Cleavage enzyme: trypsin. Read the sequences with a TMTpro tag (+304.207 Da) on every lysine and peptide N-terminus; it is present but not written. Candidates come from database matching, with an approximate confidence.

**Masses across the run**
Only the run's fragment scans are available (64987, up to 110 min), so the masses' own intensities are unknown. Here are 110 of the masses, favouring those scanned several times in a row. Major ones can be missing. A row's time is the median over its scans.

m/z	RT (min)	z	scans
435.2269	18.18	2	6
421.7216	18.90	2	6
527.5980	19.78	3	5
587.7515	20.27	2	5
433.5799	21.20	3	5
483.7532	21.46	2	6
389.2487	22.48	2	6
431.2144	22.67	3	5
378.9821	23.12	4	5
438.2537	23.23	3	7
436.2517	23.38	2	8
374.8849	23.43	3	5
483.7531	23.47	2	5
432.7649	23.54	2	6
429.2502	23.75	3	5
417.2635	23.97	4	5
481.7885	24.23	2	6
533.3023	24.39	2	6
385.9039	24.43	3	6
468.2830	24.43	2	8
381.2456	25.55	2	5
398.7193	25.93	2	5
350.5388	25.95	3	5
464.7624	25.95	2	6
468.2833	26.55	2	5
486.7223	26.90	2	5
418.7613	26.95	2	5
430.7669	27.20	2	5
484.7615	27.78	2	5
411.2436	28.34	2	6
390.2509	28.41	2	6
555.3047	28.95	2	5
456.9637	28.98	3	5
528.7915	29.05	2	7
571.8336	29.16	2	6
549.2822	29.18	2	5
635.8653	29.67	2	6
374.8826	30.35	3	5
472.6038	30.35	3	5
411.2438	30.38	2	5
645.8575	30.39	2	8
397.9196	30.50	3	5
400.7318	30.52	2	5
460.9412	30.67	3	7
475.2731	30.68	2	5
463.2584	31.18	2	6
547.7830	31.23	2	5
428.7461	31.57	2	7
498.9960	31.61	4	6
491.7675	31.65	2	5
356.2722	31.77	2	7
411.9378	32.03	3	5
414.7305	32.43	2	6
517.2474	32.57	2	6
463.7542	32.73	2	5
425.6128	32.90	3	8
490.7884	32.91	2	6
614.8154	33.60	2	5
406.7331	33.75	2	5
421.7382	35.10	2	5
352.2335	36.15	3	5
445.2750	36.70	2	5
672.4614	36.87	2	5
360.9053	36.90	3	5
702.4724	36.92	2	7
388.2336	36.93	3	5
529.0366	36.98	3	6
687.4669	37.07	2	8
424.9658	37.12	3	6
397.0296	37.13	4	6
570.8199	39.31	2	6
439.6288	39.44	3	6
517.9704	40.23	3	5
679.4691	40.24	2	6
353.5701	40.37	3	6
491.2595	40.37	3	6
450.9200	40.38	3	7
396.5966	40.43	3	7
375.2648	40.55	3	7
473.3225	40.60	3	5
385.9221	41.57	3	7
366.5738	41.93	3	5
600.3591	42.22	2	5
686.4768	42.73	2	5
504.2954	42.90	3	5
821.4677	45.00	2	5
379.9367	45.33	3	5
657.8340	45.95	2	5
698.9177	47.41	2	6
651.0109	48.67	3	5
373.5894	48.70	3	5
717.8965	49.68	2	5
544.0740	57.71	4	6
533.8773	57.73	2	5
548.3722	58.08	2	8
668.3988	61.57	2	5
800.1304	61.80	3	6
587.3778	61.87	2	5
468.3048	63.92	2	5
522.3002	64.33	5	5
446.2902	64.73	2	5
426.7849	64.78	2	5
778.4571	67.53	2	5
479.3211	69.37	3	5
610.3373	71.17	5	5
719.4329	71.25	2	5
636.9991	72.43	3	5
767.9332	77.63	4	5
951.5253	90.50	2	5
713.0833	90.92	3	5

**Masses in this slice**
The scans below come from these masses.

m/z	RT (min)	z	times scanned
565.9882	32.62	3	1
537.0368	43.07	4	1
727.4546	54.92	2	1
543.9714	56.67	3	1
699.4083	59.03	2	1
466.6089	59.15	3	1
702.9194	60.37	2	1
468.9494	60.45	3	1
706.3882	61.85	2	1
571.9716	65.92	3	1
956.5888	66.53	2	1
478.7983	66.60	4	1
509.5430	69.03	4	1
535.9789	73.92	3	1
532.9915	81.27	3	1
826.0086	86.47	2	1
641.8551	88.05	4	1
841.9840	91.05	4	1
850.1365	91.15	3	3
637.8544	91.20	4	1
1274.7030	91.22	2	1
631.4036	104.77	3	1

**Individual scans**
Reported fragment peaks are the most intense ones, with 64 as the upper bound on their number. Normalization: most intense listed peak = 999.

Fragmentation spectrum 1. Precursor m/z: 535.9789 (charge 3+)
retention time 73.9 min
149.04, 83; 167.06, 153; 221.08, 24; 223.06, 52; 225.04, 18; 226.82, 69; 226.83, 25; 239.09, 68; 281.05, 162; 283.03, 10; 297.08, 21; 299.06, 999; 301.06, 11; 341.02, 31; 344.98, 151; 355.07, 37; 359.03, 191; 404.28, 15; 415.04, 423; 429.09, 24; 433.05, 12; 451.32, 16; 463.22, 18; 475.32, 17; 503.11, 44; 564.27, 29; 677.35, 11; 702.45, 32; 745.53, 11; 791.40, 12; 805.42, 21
Labelled peaks: y5 (463.22), y6 (564.27), y7 (677.35), y8 (791.40), b2 (475.32), b5 (702.45)
Putative peptide: GILGGLNITSGGSR
Certainty: fairly high

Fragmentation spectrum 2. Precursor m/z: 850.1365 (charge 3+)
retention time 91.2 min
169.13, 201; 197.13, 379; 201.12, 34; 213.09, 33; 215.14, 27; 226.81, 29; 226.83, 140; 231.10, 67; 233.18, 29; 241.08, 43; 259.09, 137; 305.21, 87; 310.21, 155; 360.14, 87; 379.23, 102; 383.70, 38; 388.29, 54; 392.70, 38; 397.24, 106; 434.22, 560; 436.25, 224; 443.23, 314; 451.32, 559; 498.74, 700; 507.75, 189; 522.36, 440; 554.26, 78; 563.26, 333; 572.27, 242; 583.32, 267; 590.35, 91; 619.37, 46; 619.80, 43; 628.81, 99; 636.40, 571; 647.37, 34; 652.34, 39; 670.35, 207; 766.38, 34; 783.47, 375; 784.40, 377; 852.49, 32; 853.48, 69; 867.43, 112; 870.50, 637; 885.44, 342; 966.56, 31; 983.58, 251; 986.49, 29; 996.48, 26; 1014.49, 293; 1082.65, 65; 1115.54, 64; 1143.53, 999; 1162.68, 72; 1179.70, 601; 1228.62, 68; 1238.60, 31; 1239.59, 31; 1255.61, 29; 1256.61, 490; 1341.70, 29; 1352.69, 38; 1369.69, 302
Labelled peaks: y1 (451.32), y2 (522.36), y3 (636.40), y4 (783.47), y5 (870.50), y6 (983.58), y7 (1082.65), y8 (1179.70), y8 2+ (590.35), b1 (436.25), b2 (583.32), b3 (670.35), b4 (784.40), b5 (885.44), b6 (1014.49), b7 (1143.53), b8 (1256.61), b9 (1369.69), y3-NH3 (619.37), y5-H2O (852.49), y5-NH3 (853.48), y6-NH3 (966.56), y8-NH3 (1162.68), b3-H2O (652.34), b4-H2O (766.38), b5-H2O (867.43), b6-H2O (996.48), b8-H2O (1238.60), b8-NH3 (1239.59), a6 (986.49), a7 (1115.54), a8 (1228.62), a9 (1341.70), internal PV-CO (169.13), internal PV (197.13), internal IS (201.12), internal TE-H2O (213.09), internal TE (231.10), internal EE-H2O (241.08), internal EE (259.09), internal LPV (310.21), internal TEE (360.14), internal PVIS (397.24), whole tag (305.21)
Putative peptide: MFSNTEELLPVISFNAK
Certainty: high

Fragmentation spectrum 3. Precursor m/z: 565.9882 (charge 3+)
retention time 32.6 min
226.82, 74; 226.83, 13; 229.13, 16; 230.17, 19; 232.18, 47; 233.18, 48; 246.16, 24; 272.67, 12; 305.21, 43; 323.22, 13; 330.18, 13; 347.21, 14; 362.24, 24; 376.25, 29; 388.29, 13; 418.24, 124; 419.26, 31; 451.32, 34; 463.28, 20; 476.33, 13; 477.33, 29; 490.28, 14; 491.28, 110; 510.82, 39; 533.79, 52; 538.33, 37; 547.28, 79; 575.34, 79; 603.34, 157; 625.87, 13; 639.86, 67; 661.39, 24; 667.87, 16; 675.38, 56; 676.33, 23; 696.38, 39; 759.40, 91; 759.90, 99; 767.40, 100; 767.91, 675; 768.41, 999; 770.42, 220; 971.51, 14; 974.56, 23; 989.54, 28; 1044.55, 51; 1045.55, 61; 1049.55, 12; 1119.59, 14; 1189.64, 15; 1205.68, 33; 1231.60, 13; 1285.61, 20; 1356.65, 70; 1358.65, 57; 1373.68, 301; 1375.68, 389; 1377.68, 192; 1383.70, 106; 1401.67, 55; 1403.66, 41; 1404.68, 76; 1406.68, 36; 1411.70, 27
Labelled peaks: y2 (246.16), y3 (347.21), y4 (418.24), y5 (547.28), y6 (676.33), y8 (1205.68), y8 2+ (603.34), y9 2+ (667.87), b1 (362.24), b2 (491.28), b4 2+ (510.82), b5 2+ (575.34), b6 2+ (639.86), b7 2+ (675.38), y2-NH3 (229.13), y3-NH3 (330.18), a2 (463.28), whole tag (305.21)
Putative peptide: GEPKEEATAR
Certainty: high

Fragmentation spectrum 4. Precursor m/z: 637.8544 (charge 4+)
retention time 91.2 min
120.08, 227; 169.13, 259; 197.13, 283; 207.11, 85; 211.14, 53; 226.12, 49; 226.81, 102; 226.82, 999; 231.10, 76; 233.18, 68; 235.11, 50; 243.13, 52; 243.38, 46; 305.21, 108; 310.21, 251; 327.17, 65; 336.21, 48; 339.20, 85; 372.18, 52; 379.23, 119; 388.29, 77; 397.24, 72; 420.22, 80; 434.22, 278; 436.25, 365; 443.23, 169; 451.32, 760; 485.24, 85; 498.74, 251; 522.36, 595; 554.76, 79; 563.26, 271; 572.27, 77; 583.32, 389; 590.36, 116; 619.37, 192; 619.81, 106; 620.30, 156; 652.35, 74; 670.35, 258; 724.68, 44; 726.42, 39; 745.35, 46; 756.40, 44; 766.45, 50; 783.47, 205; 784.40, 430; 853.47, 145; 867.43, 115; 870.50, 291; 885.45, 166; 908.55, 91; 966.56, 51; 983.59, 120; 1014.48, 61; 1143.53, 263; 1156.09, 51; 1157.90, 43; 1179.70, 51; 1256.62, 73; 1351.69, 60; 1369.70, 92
The same neutral mass as scan 2, at another charge and at about the same time. Shared peaks include that scan's b9, y1, y2, y4, y5, y6, y8 and y8 2+.
Labelled peaks: y1 (451.32), y2 (522.36), y4 (783.47), y5 (870.50), y6 (983.59), y8 (1179.70), y8 2+ (590.36), b1 (436.25), b2 (583.32), b3 (670.35), b4 (784.40), b5 (885.45), b6 (1014.48), b7 (1143.53), b8 (1256.62), b9 (1369.70), y3-NH3 (619.37), y4-NH3 (766.45), y5-NH3 (853.47), y6-NH3 (966.56), b3-H2O (652.35), b5-H2O (867.43), b9-H2O (1351.69), a4 (756.40), internal PV-CO (169.13), internal PV (197.13), internal FS-CO (207.11), internal LP (211.14), internal TE (231.10), internal FS (235.11), internal EL (243.13), internal LPV (310.21), internal EEL (372.18), internal PVIS (397.24), F immonium (120.08), whole tag (305.21)
Putative peptide: MFSNTEELLPVISFNAK
Certainty: high

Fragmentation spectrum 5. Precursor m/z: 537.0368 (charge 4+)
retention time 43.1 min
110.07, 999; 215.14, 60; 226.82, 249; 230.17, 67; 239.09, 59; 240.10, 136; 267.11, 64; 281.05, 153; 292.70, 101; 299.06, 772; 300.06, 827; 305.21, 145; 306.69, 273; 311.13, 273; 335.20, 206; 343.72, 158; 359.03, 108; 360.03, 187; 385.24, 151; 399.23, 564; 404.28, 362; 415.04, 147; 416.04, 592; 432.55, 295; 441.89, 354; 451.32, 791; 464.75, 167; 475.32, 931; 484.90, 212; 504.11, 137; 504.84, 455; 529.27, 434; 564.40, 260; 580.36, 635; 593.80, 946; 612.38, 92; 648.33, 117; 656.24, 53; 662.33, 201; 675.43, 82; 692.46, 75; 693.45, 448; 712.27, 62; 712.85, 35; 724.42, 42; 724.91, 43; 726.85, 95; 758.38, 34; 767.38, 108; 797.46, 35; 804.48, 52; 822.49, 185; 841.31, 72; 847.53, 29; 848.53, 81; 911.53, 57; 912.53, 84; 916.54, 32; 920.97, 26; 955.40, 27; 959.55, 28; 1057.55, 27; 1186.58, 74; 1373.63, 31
Labelled peaks: y1 (451.32), y2 (580.36), y3 (693.45), y4 (822.49), y5 (959.55), y10 2+ (767.38), b1 (404.28), b2 (475.32), b3 (612.38), b3 2+ (306.69), b4 2+ (335.20), b5 (797.46), b5 2+ (399.23), b6 2+ (464.75), b7 (1057.55), b7 2+ (529.27), b8 (1186.58), b8 2+ (593.80), b9 2+ (662.33), b9 3+ (441.89), b10 2+ (726.85), b10 3+ (484.90), y3-H2O (675.43), y4-H2O (804.48), y10-H2O 2+ (758.38), internal EH (267.11), H immonium (110.07), whole tag (305.21)
Putative peptide: VAHGQMEEHELEK
Certainty: high

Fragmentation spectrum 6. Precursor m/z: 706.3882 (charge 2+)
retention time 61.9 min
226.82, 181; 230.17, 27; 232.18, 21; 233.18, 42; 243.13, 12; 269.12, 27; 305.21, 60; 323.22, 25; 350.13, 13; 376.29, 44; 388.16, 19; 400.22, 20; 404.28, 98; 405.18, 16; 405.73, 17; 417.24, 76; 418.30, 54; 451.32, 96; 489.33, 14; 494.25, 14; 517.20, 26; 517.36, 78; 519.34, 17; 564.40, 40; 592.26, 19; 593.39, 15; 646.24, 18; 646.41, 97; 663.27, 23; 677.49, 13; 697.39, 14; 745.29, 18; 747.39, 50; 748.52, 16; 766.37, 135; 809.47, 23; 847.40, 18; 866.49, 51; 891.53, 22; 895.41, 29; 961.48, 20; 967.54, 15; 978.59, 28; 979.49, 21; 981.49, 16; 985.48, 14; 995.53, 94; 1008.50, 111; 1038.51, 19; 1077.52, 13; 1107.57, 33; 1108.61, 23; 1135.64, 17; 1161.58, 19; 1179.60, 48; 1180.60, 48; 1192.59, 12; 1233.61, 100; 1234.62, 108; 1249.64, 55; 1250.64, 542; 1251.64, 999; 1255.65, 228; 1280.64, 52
Labelled peaks: y3 (417.24), y6 (766.37), y7 (895.41), y8 (1008.50), b1 (404.28), b2 (517.36), b3 (646.41), b4 (809.47), b5 (866.49), b6 (995.53), b7 (1108.61), y3-NH3 (400.22), a1 (376.29), a6 (967.54), prec-H2O 2+ (697.39), internal EYG (350.13), whole tag (305.21)
Putative peptide: VIEYGELER
Certainty: high

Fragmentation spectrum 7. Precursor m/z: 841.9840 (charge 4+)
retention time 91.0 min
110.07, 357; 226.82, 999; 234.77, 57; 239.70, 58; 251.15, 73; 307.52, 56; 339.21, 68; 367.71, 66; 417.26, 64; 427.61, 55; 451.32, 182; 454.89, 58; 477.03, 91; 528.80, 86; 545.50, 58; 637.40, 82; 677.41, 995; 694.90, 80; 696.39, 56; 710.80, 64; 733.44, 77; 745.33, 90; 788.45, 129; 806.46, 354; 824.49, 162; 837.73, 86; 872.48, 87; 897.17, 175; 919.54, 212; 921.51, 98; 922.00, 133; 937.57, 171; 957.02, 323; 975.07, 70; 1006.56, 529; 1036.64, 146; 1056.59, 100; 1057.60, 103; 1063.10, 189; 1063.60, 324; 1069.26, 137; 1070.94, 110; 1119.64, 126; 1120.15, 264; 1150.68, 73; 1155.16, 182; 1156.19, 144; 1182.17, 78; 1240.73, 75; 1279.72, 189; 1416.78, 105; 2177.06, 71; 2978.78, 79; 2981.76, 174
Labelled peaks: y1 (451.32), y3 2+ (339.21), y4 (806.46), y5 (919.54), y6 (1056.59), y6 2+ (528.80), y8 (1240.73), y15 2+ (975.07), b4 (677.41), b5 (824.49), b6 (937.57), b7 (1036.64), b8 (1150.68), b9 (1279.72), b10 (1416.78), b14 2+ (921.51), b15 2+ (957.02), b16 2+ (1006.56), b17 2+ (1063.10), b18 2+ (1119.64), b19 2+ (1155.16), y4-H2O (788.45), prec-NH3 4+ (837.73), internal HL (251.15), H immonium (110.07), b14 2+ iso1 (922.00), y6 iso1 (1057.60), b17 2+ iso1 (1063.60), b18 2+ iso1 (1120.15)
Putative peptide: SLATFLVNEHPQTVAVILAHLEPEK
Certainty: high

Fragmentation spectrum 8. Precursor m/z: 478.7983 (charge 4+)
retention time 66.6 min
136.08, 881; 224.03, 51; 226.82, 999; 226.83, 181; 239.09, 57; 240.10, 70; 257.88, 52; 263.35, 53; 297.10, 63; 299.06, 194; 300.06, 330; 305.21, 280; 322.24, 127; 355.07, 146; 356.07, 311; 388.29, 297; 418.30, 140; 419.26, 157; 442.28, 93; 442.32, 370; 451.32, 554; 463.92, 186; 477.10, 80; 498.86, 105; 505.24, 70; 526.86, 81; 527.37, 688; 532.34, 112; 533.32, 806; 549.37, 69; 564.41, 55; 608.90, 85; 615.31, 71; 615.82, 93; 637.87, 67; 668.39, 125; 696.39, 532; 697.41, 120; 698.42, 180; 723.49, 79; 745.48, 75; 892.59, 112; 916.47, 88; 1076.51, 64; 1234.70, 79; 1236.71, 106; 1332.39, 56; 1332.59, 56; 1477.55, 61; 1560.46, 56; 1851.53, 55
Labelled peaks: y1 (451.32), y2 2+ (442.32), y3 2+ (498.86), y4 2+ (527.37), y5 2+ (608.90), b1 (418.30), b2 (533.32), b3 (696.39), b5 (916.47), a3 (668.39), Y immonium (136.08), whole tag (305.21)
Putative peptide: LDYYGLKK
Certainty: high

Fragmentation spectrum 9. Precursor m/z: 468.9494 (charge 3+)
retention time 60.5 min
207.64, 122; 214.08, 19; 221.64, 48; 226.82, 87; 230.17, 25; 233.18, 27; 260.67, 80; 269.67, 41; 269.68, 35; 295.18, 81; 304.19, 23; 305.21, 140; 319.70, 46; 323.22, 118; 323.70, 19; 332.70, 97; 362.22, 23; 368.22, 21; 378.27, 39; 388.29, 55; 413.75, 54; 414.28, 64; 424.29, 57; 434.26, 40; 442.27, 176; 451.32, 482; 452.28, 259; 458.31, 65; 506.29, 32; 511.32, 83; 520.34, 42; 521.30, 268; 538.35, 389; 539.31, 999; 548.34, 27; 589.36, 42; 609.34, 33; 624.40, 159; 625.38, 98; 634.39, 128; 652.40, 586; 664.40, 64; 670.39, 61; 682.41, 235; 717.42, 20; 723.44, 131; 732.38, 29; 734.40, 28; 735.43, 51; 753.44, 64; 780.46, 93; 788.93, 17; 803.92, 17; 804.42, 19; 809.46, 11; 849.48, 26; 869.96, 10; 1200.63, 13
Labelled peaks: y1 (451.32), y2 (538.35), y2 2+ (269.68), y3 (625.38), y4 (682.41), y5 (753.44), b1 (452.28), b2 (539.31), b3 (652.40), b4 (723.44), b5 (780.46), y2-H2O (520.34), y2-H2O 2+ (260.67), y3-H2O 2+ (304.19), y4-H2O (664.40), y4-H2O 2+ (332.70), y5-H2O (735.43), y5-H2O 2+ (368.22), b2-H2O (521.30), b3-H2O (634.39), b6-H2O (849.48), a1 (424.29), a2 (511.32), a3 (624.40), whole tag (305.21)
Putative peptide: FSIAGSSK
Certainty: high

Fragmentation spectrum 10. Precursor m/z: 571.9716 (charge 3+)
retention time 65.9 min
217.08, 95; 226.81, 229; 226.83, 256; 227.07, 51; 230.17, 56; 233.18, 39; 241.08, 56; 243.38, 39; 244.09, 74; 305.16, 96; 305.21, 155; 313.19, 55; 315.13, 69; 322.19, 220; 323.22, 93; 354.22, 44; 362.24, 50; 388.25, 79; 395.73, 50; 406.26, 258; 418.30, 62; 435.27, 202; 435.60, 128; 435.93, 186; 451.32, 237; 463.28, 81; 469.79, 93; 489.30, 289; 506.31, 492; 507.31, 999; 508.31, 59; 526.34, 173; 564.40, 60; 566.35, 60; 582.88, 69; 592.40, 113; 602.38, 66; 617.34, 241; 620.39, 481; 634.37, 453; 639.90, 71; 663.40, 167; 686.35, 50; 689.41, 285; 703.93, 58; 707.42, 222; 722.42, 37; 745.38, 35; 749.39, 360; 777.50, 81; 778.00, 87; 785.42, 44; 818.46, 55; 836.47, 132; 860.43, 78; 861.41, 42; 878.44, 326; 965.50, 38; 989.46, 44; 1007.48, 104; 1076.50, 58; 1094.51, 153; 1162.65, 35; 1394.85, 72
Labelled peaks: y2 (322.19), y3 (435.27), y4 (506.31), y5 (634.37), y6 (749.39), y7 (878.44), y8 (1007.48), y9 (1094.51), b1 (406.26), b2 (507.31), b3 (620.39), b4 (707.42), b5 (836.47), y2-NH3 (305.16), y5-NH3 (617.34), y7-H2O (860.43), y7-NH3 (861.41), y8-H2O (989.46), y9-H2O (1076.50), b2-H2O (489.30), b3-H2O (602.38), b4-H2O (689.41), b5-H2O (818.46), a3 (592.40), internal SE (217.08), internal DQ (244.09), internal QAL (313.19), internal DQA (315.13), whole tag (305.21)
Putative peptide: TTLSEEDQALFR
Certainty: high

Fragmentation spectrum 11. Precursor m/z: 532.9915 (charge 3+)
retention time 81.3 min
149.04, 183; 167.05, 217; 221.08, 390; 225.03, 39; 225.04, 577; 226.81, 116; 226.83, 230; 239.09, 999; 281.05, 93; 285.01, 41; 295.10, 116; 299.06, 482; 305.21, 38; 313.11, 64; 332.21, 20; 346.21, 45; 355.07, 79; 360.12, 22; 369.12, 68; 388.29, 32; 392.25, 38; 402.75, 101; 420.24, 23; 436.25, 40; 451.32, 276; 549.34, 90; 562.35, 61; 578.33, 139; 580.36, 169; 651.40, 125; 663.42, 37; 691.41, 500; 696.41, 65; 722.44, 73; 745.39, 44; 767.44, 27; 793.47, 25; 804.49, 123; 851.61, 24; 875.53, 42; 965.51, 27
Labelled peaks: y1 (451.32), y2 (580.36), y3 (651.40), y4 (722.44), y5 (793.47), b1 (392.25), b2 (578.33), b3 (691.41), b4 (804.49), b5 (875.53), y2-H2O (562.35), a3 (663.42), whole tag (305.21)
Putative peptide: SWLLAAAEK
Certainty: high

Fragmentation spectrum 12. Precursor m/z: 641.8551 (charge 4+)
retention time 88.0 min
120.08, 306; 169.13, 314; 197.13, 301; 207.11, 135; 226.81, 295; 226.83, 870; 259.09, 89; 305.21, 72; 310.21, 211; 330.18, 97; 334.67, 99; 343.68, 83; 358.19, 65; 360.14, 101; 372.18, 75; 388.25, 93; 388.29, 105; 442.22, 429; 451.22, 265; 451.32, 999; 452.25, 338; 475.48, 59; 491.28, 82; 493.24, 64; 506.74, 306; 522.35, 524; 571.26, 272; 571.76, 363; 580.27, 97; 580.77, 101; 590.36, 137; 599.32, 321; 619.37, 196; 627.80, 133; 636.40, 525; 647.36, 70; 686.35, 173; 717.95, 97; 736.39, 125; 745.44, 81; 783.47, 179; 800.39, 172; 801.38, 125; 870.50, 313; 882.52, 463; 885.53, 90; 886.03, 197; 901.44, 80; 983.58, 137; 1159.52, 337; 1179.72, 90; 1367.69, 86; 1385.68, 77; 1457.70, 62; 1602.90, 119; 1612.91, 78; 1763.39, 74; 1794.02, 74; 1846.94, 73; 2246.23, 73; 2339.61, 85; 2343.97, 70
Compared with scan 4, this peptide measures about 16.00 Da heavier. Recurring here: that scan's y1, y2, y4, y5, y6 and y8 2+. Shifted by that mass: that scan's b1 to 452.25, b2 to 599.32, b3 to 686.35, b4 to 800.39, b5 to 901.44.
Labelled peaks: y1 (451.32), y2 (522.35), y3 (636.40), y4 (783.47), y5 (870.50), y6 (983.58), y8 2+ (590.36), b1 (452.25), b2 (599.32), b3 (686.35), b4 (800.39), b5 (901.44), b7 (1159.52), b9 (1385.68), y3-NH3 (619.37), b4-CH4SO (736.39), internal PV-CO (169.13), internal PV (197.13), internal EE (259.09), internal LPV (310.21), internal TEE (360.14), internal EEL (372.18), F immonium (120.08), whole tag (305.21)
Putative peptide: M[Oxidation]FSNTEELLPVISFNAK
Certainty: high

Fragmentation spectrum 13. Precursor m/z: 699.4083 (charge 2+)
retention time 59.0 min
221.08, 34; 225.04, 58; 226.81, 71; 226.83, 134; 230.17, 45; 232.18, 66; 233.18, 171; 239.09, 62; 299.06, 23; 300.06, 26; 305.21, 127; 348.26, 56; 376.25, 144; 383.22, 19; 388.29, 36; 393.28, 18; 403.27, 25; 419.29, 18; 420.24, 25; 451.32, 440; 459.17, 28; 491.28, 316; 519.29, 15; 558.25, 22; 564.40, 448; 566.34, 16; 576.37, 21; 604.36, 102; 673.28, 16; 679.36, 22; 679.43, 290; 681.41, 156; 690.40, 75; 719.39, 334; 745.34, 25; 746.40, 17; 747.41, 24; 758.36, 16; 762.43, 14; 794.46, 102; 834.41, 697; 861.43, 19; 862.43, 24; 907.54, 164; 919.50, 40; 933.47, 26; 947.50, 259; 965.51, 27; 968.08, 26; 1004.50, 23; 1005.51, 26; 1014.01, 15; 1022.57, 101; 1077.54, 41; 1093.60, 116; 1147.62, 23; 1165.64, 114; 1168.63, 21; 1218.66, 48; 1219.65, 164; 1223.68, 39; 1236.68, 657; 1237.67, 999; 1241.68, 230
Labelled peaks: y1 (451.32), y2 (564.40), y3 (679.43), y4 (794.46), y5 (907.54), y6 (1022.57), b1 (376.25), b2 (491.28), b3 (604.36), b4 (719.39), b5 (834.41), b6 (947.50), a1 (348.26), a3 (576.37), a6 (919.50), prec-H2O 2+ (690.40), internal DLDD (459.17), whole tag (305.21)
Putative peptide: ADLDDIK
Certainty: low
Next best: ADIDDLK, low

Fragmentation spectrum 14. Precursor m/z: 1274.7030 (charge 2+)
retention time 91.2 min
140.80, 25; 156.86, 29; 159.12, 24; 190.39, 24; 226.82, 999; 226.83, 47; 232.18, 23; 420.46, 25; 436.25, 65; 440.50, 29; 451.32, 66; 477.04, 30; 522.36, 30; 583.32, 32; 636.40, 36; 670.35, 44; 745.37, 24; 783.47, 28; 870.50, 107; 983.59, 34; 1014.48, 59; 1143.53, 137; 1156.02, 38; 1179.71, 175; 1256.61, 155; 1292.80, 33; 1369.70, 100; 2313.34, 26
Same neutral mass as scan 4, at another charge and at about the same time. Recurring here: that scan's b8, b9, y1, y2, y4, y5, y6 and y8.
Labelled peaks: y1 (451.32), y2 (522.36), y3 (636.40), y4 (783.47), y5 (870.50), y6 (983.59), y8 (1179.71), y9 (1292.80), b1 (436.25), b2 (583.32), b3 (670.35), b6 (1014.48), b7 (1143.53), b8 (1256.61), b9 (1369.70)
Putative peptide: MFSNTEELLPVISFNAK
Certainty: high

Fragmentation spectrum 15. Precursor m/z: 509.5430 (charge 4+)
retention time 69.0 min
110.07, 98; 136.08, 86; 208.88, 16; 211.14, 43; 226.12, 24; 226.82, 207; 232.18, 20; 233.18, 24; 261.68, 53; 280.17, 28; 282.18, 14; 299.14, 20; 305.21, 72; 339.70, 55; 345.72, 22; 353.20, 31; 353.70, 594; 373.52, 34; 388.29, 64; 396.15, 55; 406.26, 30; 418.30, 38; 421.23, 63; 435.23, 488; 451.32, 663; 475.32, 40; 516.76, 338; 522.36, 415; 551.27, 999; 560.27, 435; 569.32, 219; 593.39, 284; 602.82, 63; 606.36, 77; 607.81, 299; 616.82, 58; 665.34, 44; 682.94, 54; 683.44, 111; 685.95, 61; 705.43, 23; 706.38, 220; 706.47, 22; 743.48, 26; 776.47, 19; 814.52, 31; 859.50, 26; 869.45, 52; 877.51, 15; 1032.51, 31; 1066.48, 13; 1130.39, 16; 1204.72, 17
Labelled peaks: y1 (451.32), y2 (522.36), y2 2+ (261.68), y3 (593.39), b1 (406.26), b2 (569.32), b3 (706.38), b3 2+ (353.70), b4 (869.45), b4 2+ (435.23), b5 (1032.51), b5 2+ (516.76), b6 2+ (560.27), b7 2+ (616.82), b8 2+ (665.34), b6-H2O 2+ (551.27), b7-H2O 2+ (607.81), internal LP (211.14), internal PLA (282.18), H immonium (110.07), Y immonium (136.08), whole tag (305.21)
Putative peptide: TYHYYSLPLAAK
Certainty: high

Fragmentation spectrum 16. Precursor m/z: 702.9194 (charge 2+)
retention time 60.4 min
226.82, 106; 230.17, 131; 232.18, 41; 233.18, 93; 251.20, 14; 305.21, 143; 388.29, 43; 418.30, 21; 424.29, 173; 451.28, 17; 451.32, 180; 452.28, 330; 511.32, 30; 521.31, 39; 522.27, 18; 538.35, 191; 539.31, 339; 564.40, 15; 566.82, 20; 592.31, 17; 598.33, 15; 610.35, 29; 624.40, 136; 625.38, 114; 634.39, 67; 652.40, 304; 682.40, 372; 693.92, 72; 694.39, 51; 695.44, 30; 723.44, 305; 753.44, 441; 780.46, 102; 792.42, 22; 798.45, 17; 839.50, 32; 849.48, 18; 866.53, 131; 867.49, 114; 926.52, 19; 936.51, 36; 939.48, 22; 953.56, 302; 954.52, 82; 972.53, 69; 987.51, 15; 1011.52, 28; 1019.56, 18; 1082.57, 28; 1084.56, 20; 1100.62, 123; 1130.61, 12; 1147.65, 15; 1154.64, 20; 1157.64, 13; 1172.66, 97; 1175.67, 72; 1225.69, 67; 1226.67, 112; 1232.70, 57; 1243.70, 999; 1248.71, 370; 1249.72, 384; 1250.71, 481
The same neutral mass as scan 9, at another charge and at about the same time. Shared peaks include scan 9's b3, b4, b5, y1, y2, y3, y4 and y5.
Labelled peaks: y1 (451.32), y2 (538.35), y3 (625.38), y4 (682.40), y5 (753.44), y6 (866.53), y7 (953.56), b1 (452.28), b2 (539.31), b3 (652.40), b4 (723.44), b5 (780.46), b6 (867.49), b7 (954.52), b2-H2O (521.31), b3-H2O (634.39), b6-H2O (849.48), b7-H2O (936.51), a1 (424.29), a2 (511.32), a3 (624.40), a4 (695.44), a6 (839.50), a7 (926.52), prec-H2O 2+ (693.92), whole tag (305.21)
Putative peptide: FSIAGSSK
Certainty: high

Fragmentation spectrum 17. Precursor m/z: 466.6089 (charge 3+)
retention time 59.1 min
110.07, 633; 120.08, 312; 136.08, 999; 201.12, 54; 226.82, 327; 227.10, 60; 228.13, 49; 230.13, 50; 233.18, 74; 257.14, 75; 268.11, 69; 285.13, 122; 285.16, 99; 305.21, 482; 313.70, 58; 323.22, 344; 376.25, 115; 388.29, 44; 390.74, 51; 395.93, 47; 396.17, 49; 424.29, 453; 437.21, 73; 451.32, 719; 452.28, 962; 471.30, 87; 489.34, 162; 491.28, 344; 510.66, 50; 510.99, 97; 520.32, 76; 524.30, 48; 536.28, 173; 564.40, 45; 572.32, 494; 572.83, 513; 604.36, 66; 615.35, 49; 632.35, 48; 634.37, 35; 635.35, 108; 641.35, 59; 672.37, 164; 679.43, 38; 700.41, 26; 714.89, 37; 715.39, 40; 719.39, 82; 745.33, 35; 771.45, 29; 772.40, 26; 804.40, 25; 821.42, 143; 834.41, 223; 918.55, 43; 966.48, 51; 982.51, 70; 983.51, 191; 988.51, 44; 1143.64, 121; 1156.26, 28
Labelled peaks: y1 (451.32), y2 (564.40), y3 (679.43), b1 (376.25), b2 (491.28), b3 (604.36), b4 (719.39), b5 (834.41), whole tag (305.21)
Putative peptide: ADLDDIK
Certainty: low
Next best: ADIDDLK, low

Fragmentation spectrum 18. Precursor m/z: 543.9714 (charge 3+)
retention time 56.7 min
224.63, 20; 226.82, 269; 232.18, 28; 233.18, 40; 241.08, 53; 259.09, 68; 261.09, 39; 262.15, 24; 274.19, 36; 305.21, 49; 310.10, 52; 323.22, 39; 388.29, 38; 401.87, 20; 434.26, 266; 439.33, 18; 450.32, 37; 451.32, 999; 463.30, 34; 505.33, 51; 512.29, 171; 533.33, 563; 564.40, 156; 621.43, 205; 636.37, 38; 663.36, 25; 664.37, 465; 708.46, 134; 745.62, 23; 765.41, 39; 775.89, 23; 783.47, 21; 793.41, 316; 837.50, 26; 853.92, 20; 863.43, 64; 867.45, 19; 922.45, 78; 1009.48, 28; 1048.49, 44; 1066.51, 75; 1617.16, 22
Labelled peaks: y1 (451.32), y2 (564.40), y3 (621.43), y4 (708.46), y5 (837.50), b1 (434.26), b2 (533.33), b3 (664.37), b4 (793.41), b5 (922.45), b6 (1009.48), b7 (1066.51), b7-H2O (1048.49), a2 (505.33), a3 (636.37), a4 (765.41), internal EE-H2O (241.08), internal EE (259.09), internal ME (261.09), whole tag (305.21)
Putative peptide: EVMEESGIK
Certainty: high

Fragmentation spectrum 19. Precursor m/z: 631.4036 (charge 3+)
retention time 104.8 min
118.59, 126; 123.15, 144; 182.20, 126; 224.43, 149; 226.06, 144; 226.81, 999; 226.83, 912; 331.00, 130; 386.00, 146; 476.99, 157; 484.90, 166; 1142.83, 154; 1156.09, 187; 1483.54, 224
Labelled peaks: -
Putative peptide: no confident match

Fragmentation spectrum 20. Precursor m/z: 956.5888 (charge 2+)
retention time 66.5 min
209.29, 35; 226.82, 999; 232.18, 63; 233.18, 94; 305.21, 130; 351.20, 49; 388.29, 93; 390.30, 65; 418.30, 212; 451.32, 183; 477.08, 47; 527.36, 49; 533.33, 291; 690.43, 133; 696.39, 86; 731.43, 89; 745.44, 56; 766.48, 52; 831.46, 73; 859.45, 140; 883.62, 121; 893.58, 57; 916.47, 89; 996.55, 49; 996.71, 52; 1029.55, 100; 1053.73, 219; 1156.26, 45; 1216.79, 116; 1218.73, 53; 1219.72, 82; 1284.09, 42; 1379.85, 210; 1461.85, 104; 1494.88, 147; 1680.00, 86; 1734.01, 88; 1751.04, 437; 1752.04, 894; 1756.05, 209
Same neutral mass as scan 8, in a different charge state and at about the same time. Recurring here: scan 8's b1, b2, b3, b5, y1 and y4 2+.
Labelled peaks: y1 (451.32), y2 (883.62), y3 (996.71), y4 (1053.73), y4 2+ (527.36), y5 (1216.79), y6 (1379.85), y6 2+ (690.43), y7 (1494.88), b1 (418.30), b2 (533.33), b3 (696.39), b4 (859.45), b5 (916.47), b6 (1029.55), b7 (1461.85), b7 2+ (731.43), a1 (390.30), a4 (831.46), internal YGLK (766.48), whole tag (305.21)
Putative peptide: LDYYGLKK
Certainty: high

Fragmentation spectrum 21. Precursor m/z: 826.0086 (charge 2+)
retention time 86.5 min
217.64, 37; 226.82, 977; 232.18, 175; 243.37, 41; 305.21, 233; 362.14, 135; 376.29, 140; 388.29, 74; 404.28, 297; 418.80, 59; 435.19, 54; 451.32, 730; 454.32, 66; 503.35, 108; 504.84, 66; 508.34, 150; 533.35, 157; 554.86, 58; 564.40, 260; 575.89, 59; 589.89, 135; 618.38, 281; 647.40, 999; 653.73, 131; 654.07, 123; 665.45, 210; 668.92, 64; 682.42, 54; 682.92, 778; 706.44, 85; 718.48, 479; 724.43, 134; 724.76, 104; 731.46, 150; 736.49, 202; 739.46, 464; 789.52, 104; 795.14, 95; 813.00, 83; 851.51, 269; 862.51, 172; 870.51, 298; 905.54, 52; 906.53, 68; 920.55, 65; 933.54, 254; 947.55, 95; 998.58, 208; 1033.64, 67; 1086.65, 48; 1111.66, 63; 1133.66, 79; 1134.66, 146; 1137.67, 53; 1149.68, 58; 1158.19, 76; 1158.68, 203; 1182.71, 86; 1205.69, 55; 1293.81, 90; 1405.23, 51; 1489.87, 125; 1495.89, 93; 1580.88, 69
Labelled peaks: y1 (451.32), y2 (508.34), y4 (718.48), y5 (789.52), y6 (920.55), y7 (1033.64), b1 (404.28), b2 (503.35), b3 (618.38), b4 (731.46), b5 (862.51), b6 (933.54), a1 (376.29), whole tag (305.21)
Putative peptide: VVDLMAPLGK
Certainty: high
Further peaks fit a co-eluting peptide: VKATGLDALFDATIK, charge 3, m/z 825.84; its peaks: y2 (564.40), y3 (665.45), y4 (736.49), y5 (851.51), y6 (998.58), y8 (1182.71), b7 (1293.81)

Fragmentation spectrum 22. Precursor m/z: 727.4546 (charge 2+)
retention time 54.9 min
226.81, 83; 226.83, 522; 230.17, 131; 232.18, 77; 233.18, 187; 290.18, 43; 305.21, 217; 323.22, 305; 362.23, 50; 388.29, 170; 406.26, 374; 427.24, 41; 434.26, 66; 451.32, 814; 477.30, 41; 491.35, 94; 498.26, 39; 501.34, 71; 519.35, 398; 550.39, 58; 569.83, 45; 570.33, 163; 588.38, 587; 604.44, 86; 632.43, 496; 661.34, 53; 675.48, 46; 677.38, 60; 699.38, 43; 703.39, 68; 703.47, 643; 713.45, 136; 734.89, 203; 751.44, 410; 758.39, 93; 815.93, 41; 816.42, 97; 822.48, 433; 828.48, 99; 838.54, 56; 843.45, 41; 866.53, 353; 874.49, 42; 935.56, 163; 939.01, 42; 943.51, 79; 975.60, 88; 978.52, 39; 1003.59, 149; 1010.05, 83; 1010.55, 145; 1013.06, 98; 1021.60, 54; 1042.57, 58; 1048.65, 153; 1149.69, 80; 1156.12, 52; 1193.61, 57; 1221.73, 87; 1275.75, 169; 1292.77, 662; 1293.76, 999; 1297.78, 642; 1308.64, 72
Labelled peaks: y1 (451.32), y2 (588.38), y3 (751.44), y4 (822.48), y5 (935.56), y6 (1048.65), b1 (406.26), b2 (519.35), b3 (632.43), b4 (703.47), b5 (866.53), b6 (1003.59), b2-H2O (501.34), a2 (491.35), a3 (604.44), a4 (675.48), a5 (838.54), a6 (975.60), whole tag (305.21)
Putative peptide: TLIAYHK
Certainty: high
Further peaks fit a co-eluting peptide: ESKADVDDYVK, charge 3, m/z 727.75; its peaks: y2 (550.39), y3 (713.45), y4 (828.48), y5 (943.51), y6 (1042.57)

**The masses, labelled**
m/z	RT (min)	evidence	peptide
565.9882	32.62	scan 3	GEPKEEATAR
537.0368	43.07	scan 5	VAHGQMEEHELEK
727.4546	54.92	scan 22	TLIAYHK
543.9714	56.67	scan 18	EVMEESGIK
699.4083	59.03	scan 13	ADLDDIK (I or L uncertain)
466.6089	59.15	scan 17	ADLDDIK (I or L uncertain)
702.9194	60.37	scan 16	FSIAGSSK
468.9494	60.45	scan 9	FSIAGSSK
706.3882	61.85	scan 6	VIEYGELER
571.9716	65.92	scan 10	TTLSEEDQALFR
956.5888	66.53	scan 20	LDYYGLKK
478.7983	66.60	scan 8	LDYYGLKK
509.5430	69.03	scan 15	TYHYYSLPLAAK
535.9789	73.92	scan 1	GILGGLNITSGGSR
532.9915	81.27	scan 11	SWLLAAAEK
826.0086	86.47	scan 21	VVDLMAPLGK
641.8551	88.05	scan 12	M[Oxidation]FSNTEELLPVISFNAK
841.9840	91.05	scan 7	SLATFLVNEHPQTVAVILAHLEPEK
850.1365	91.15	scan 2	MFSNTEELLPVISFNAK
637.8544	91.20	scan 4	MFSNTEELLPVISFNAK
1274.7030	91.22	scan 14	MFSNTEELLPVISFNAK
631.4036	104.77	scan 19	no label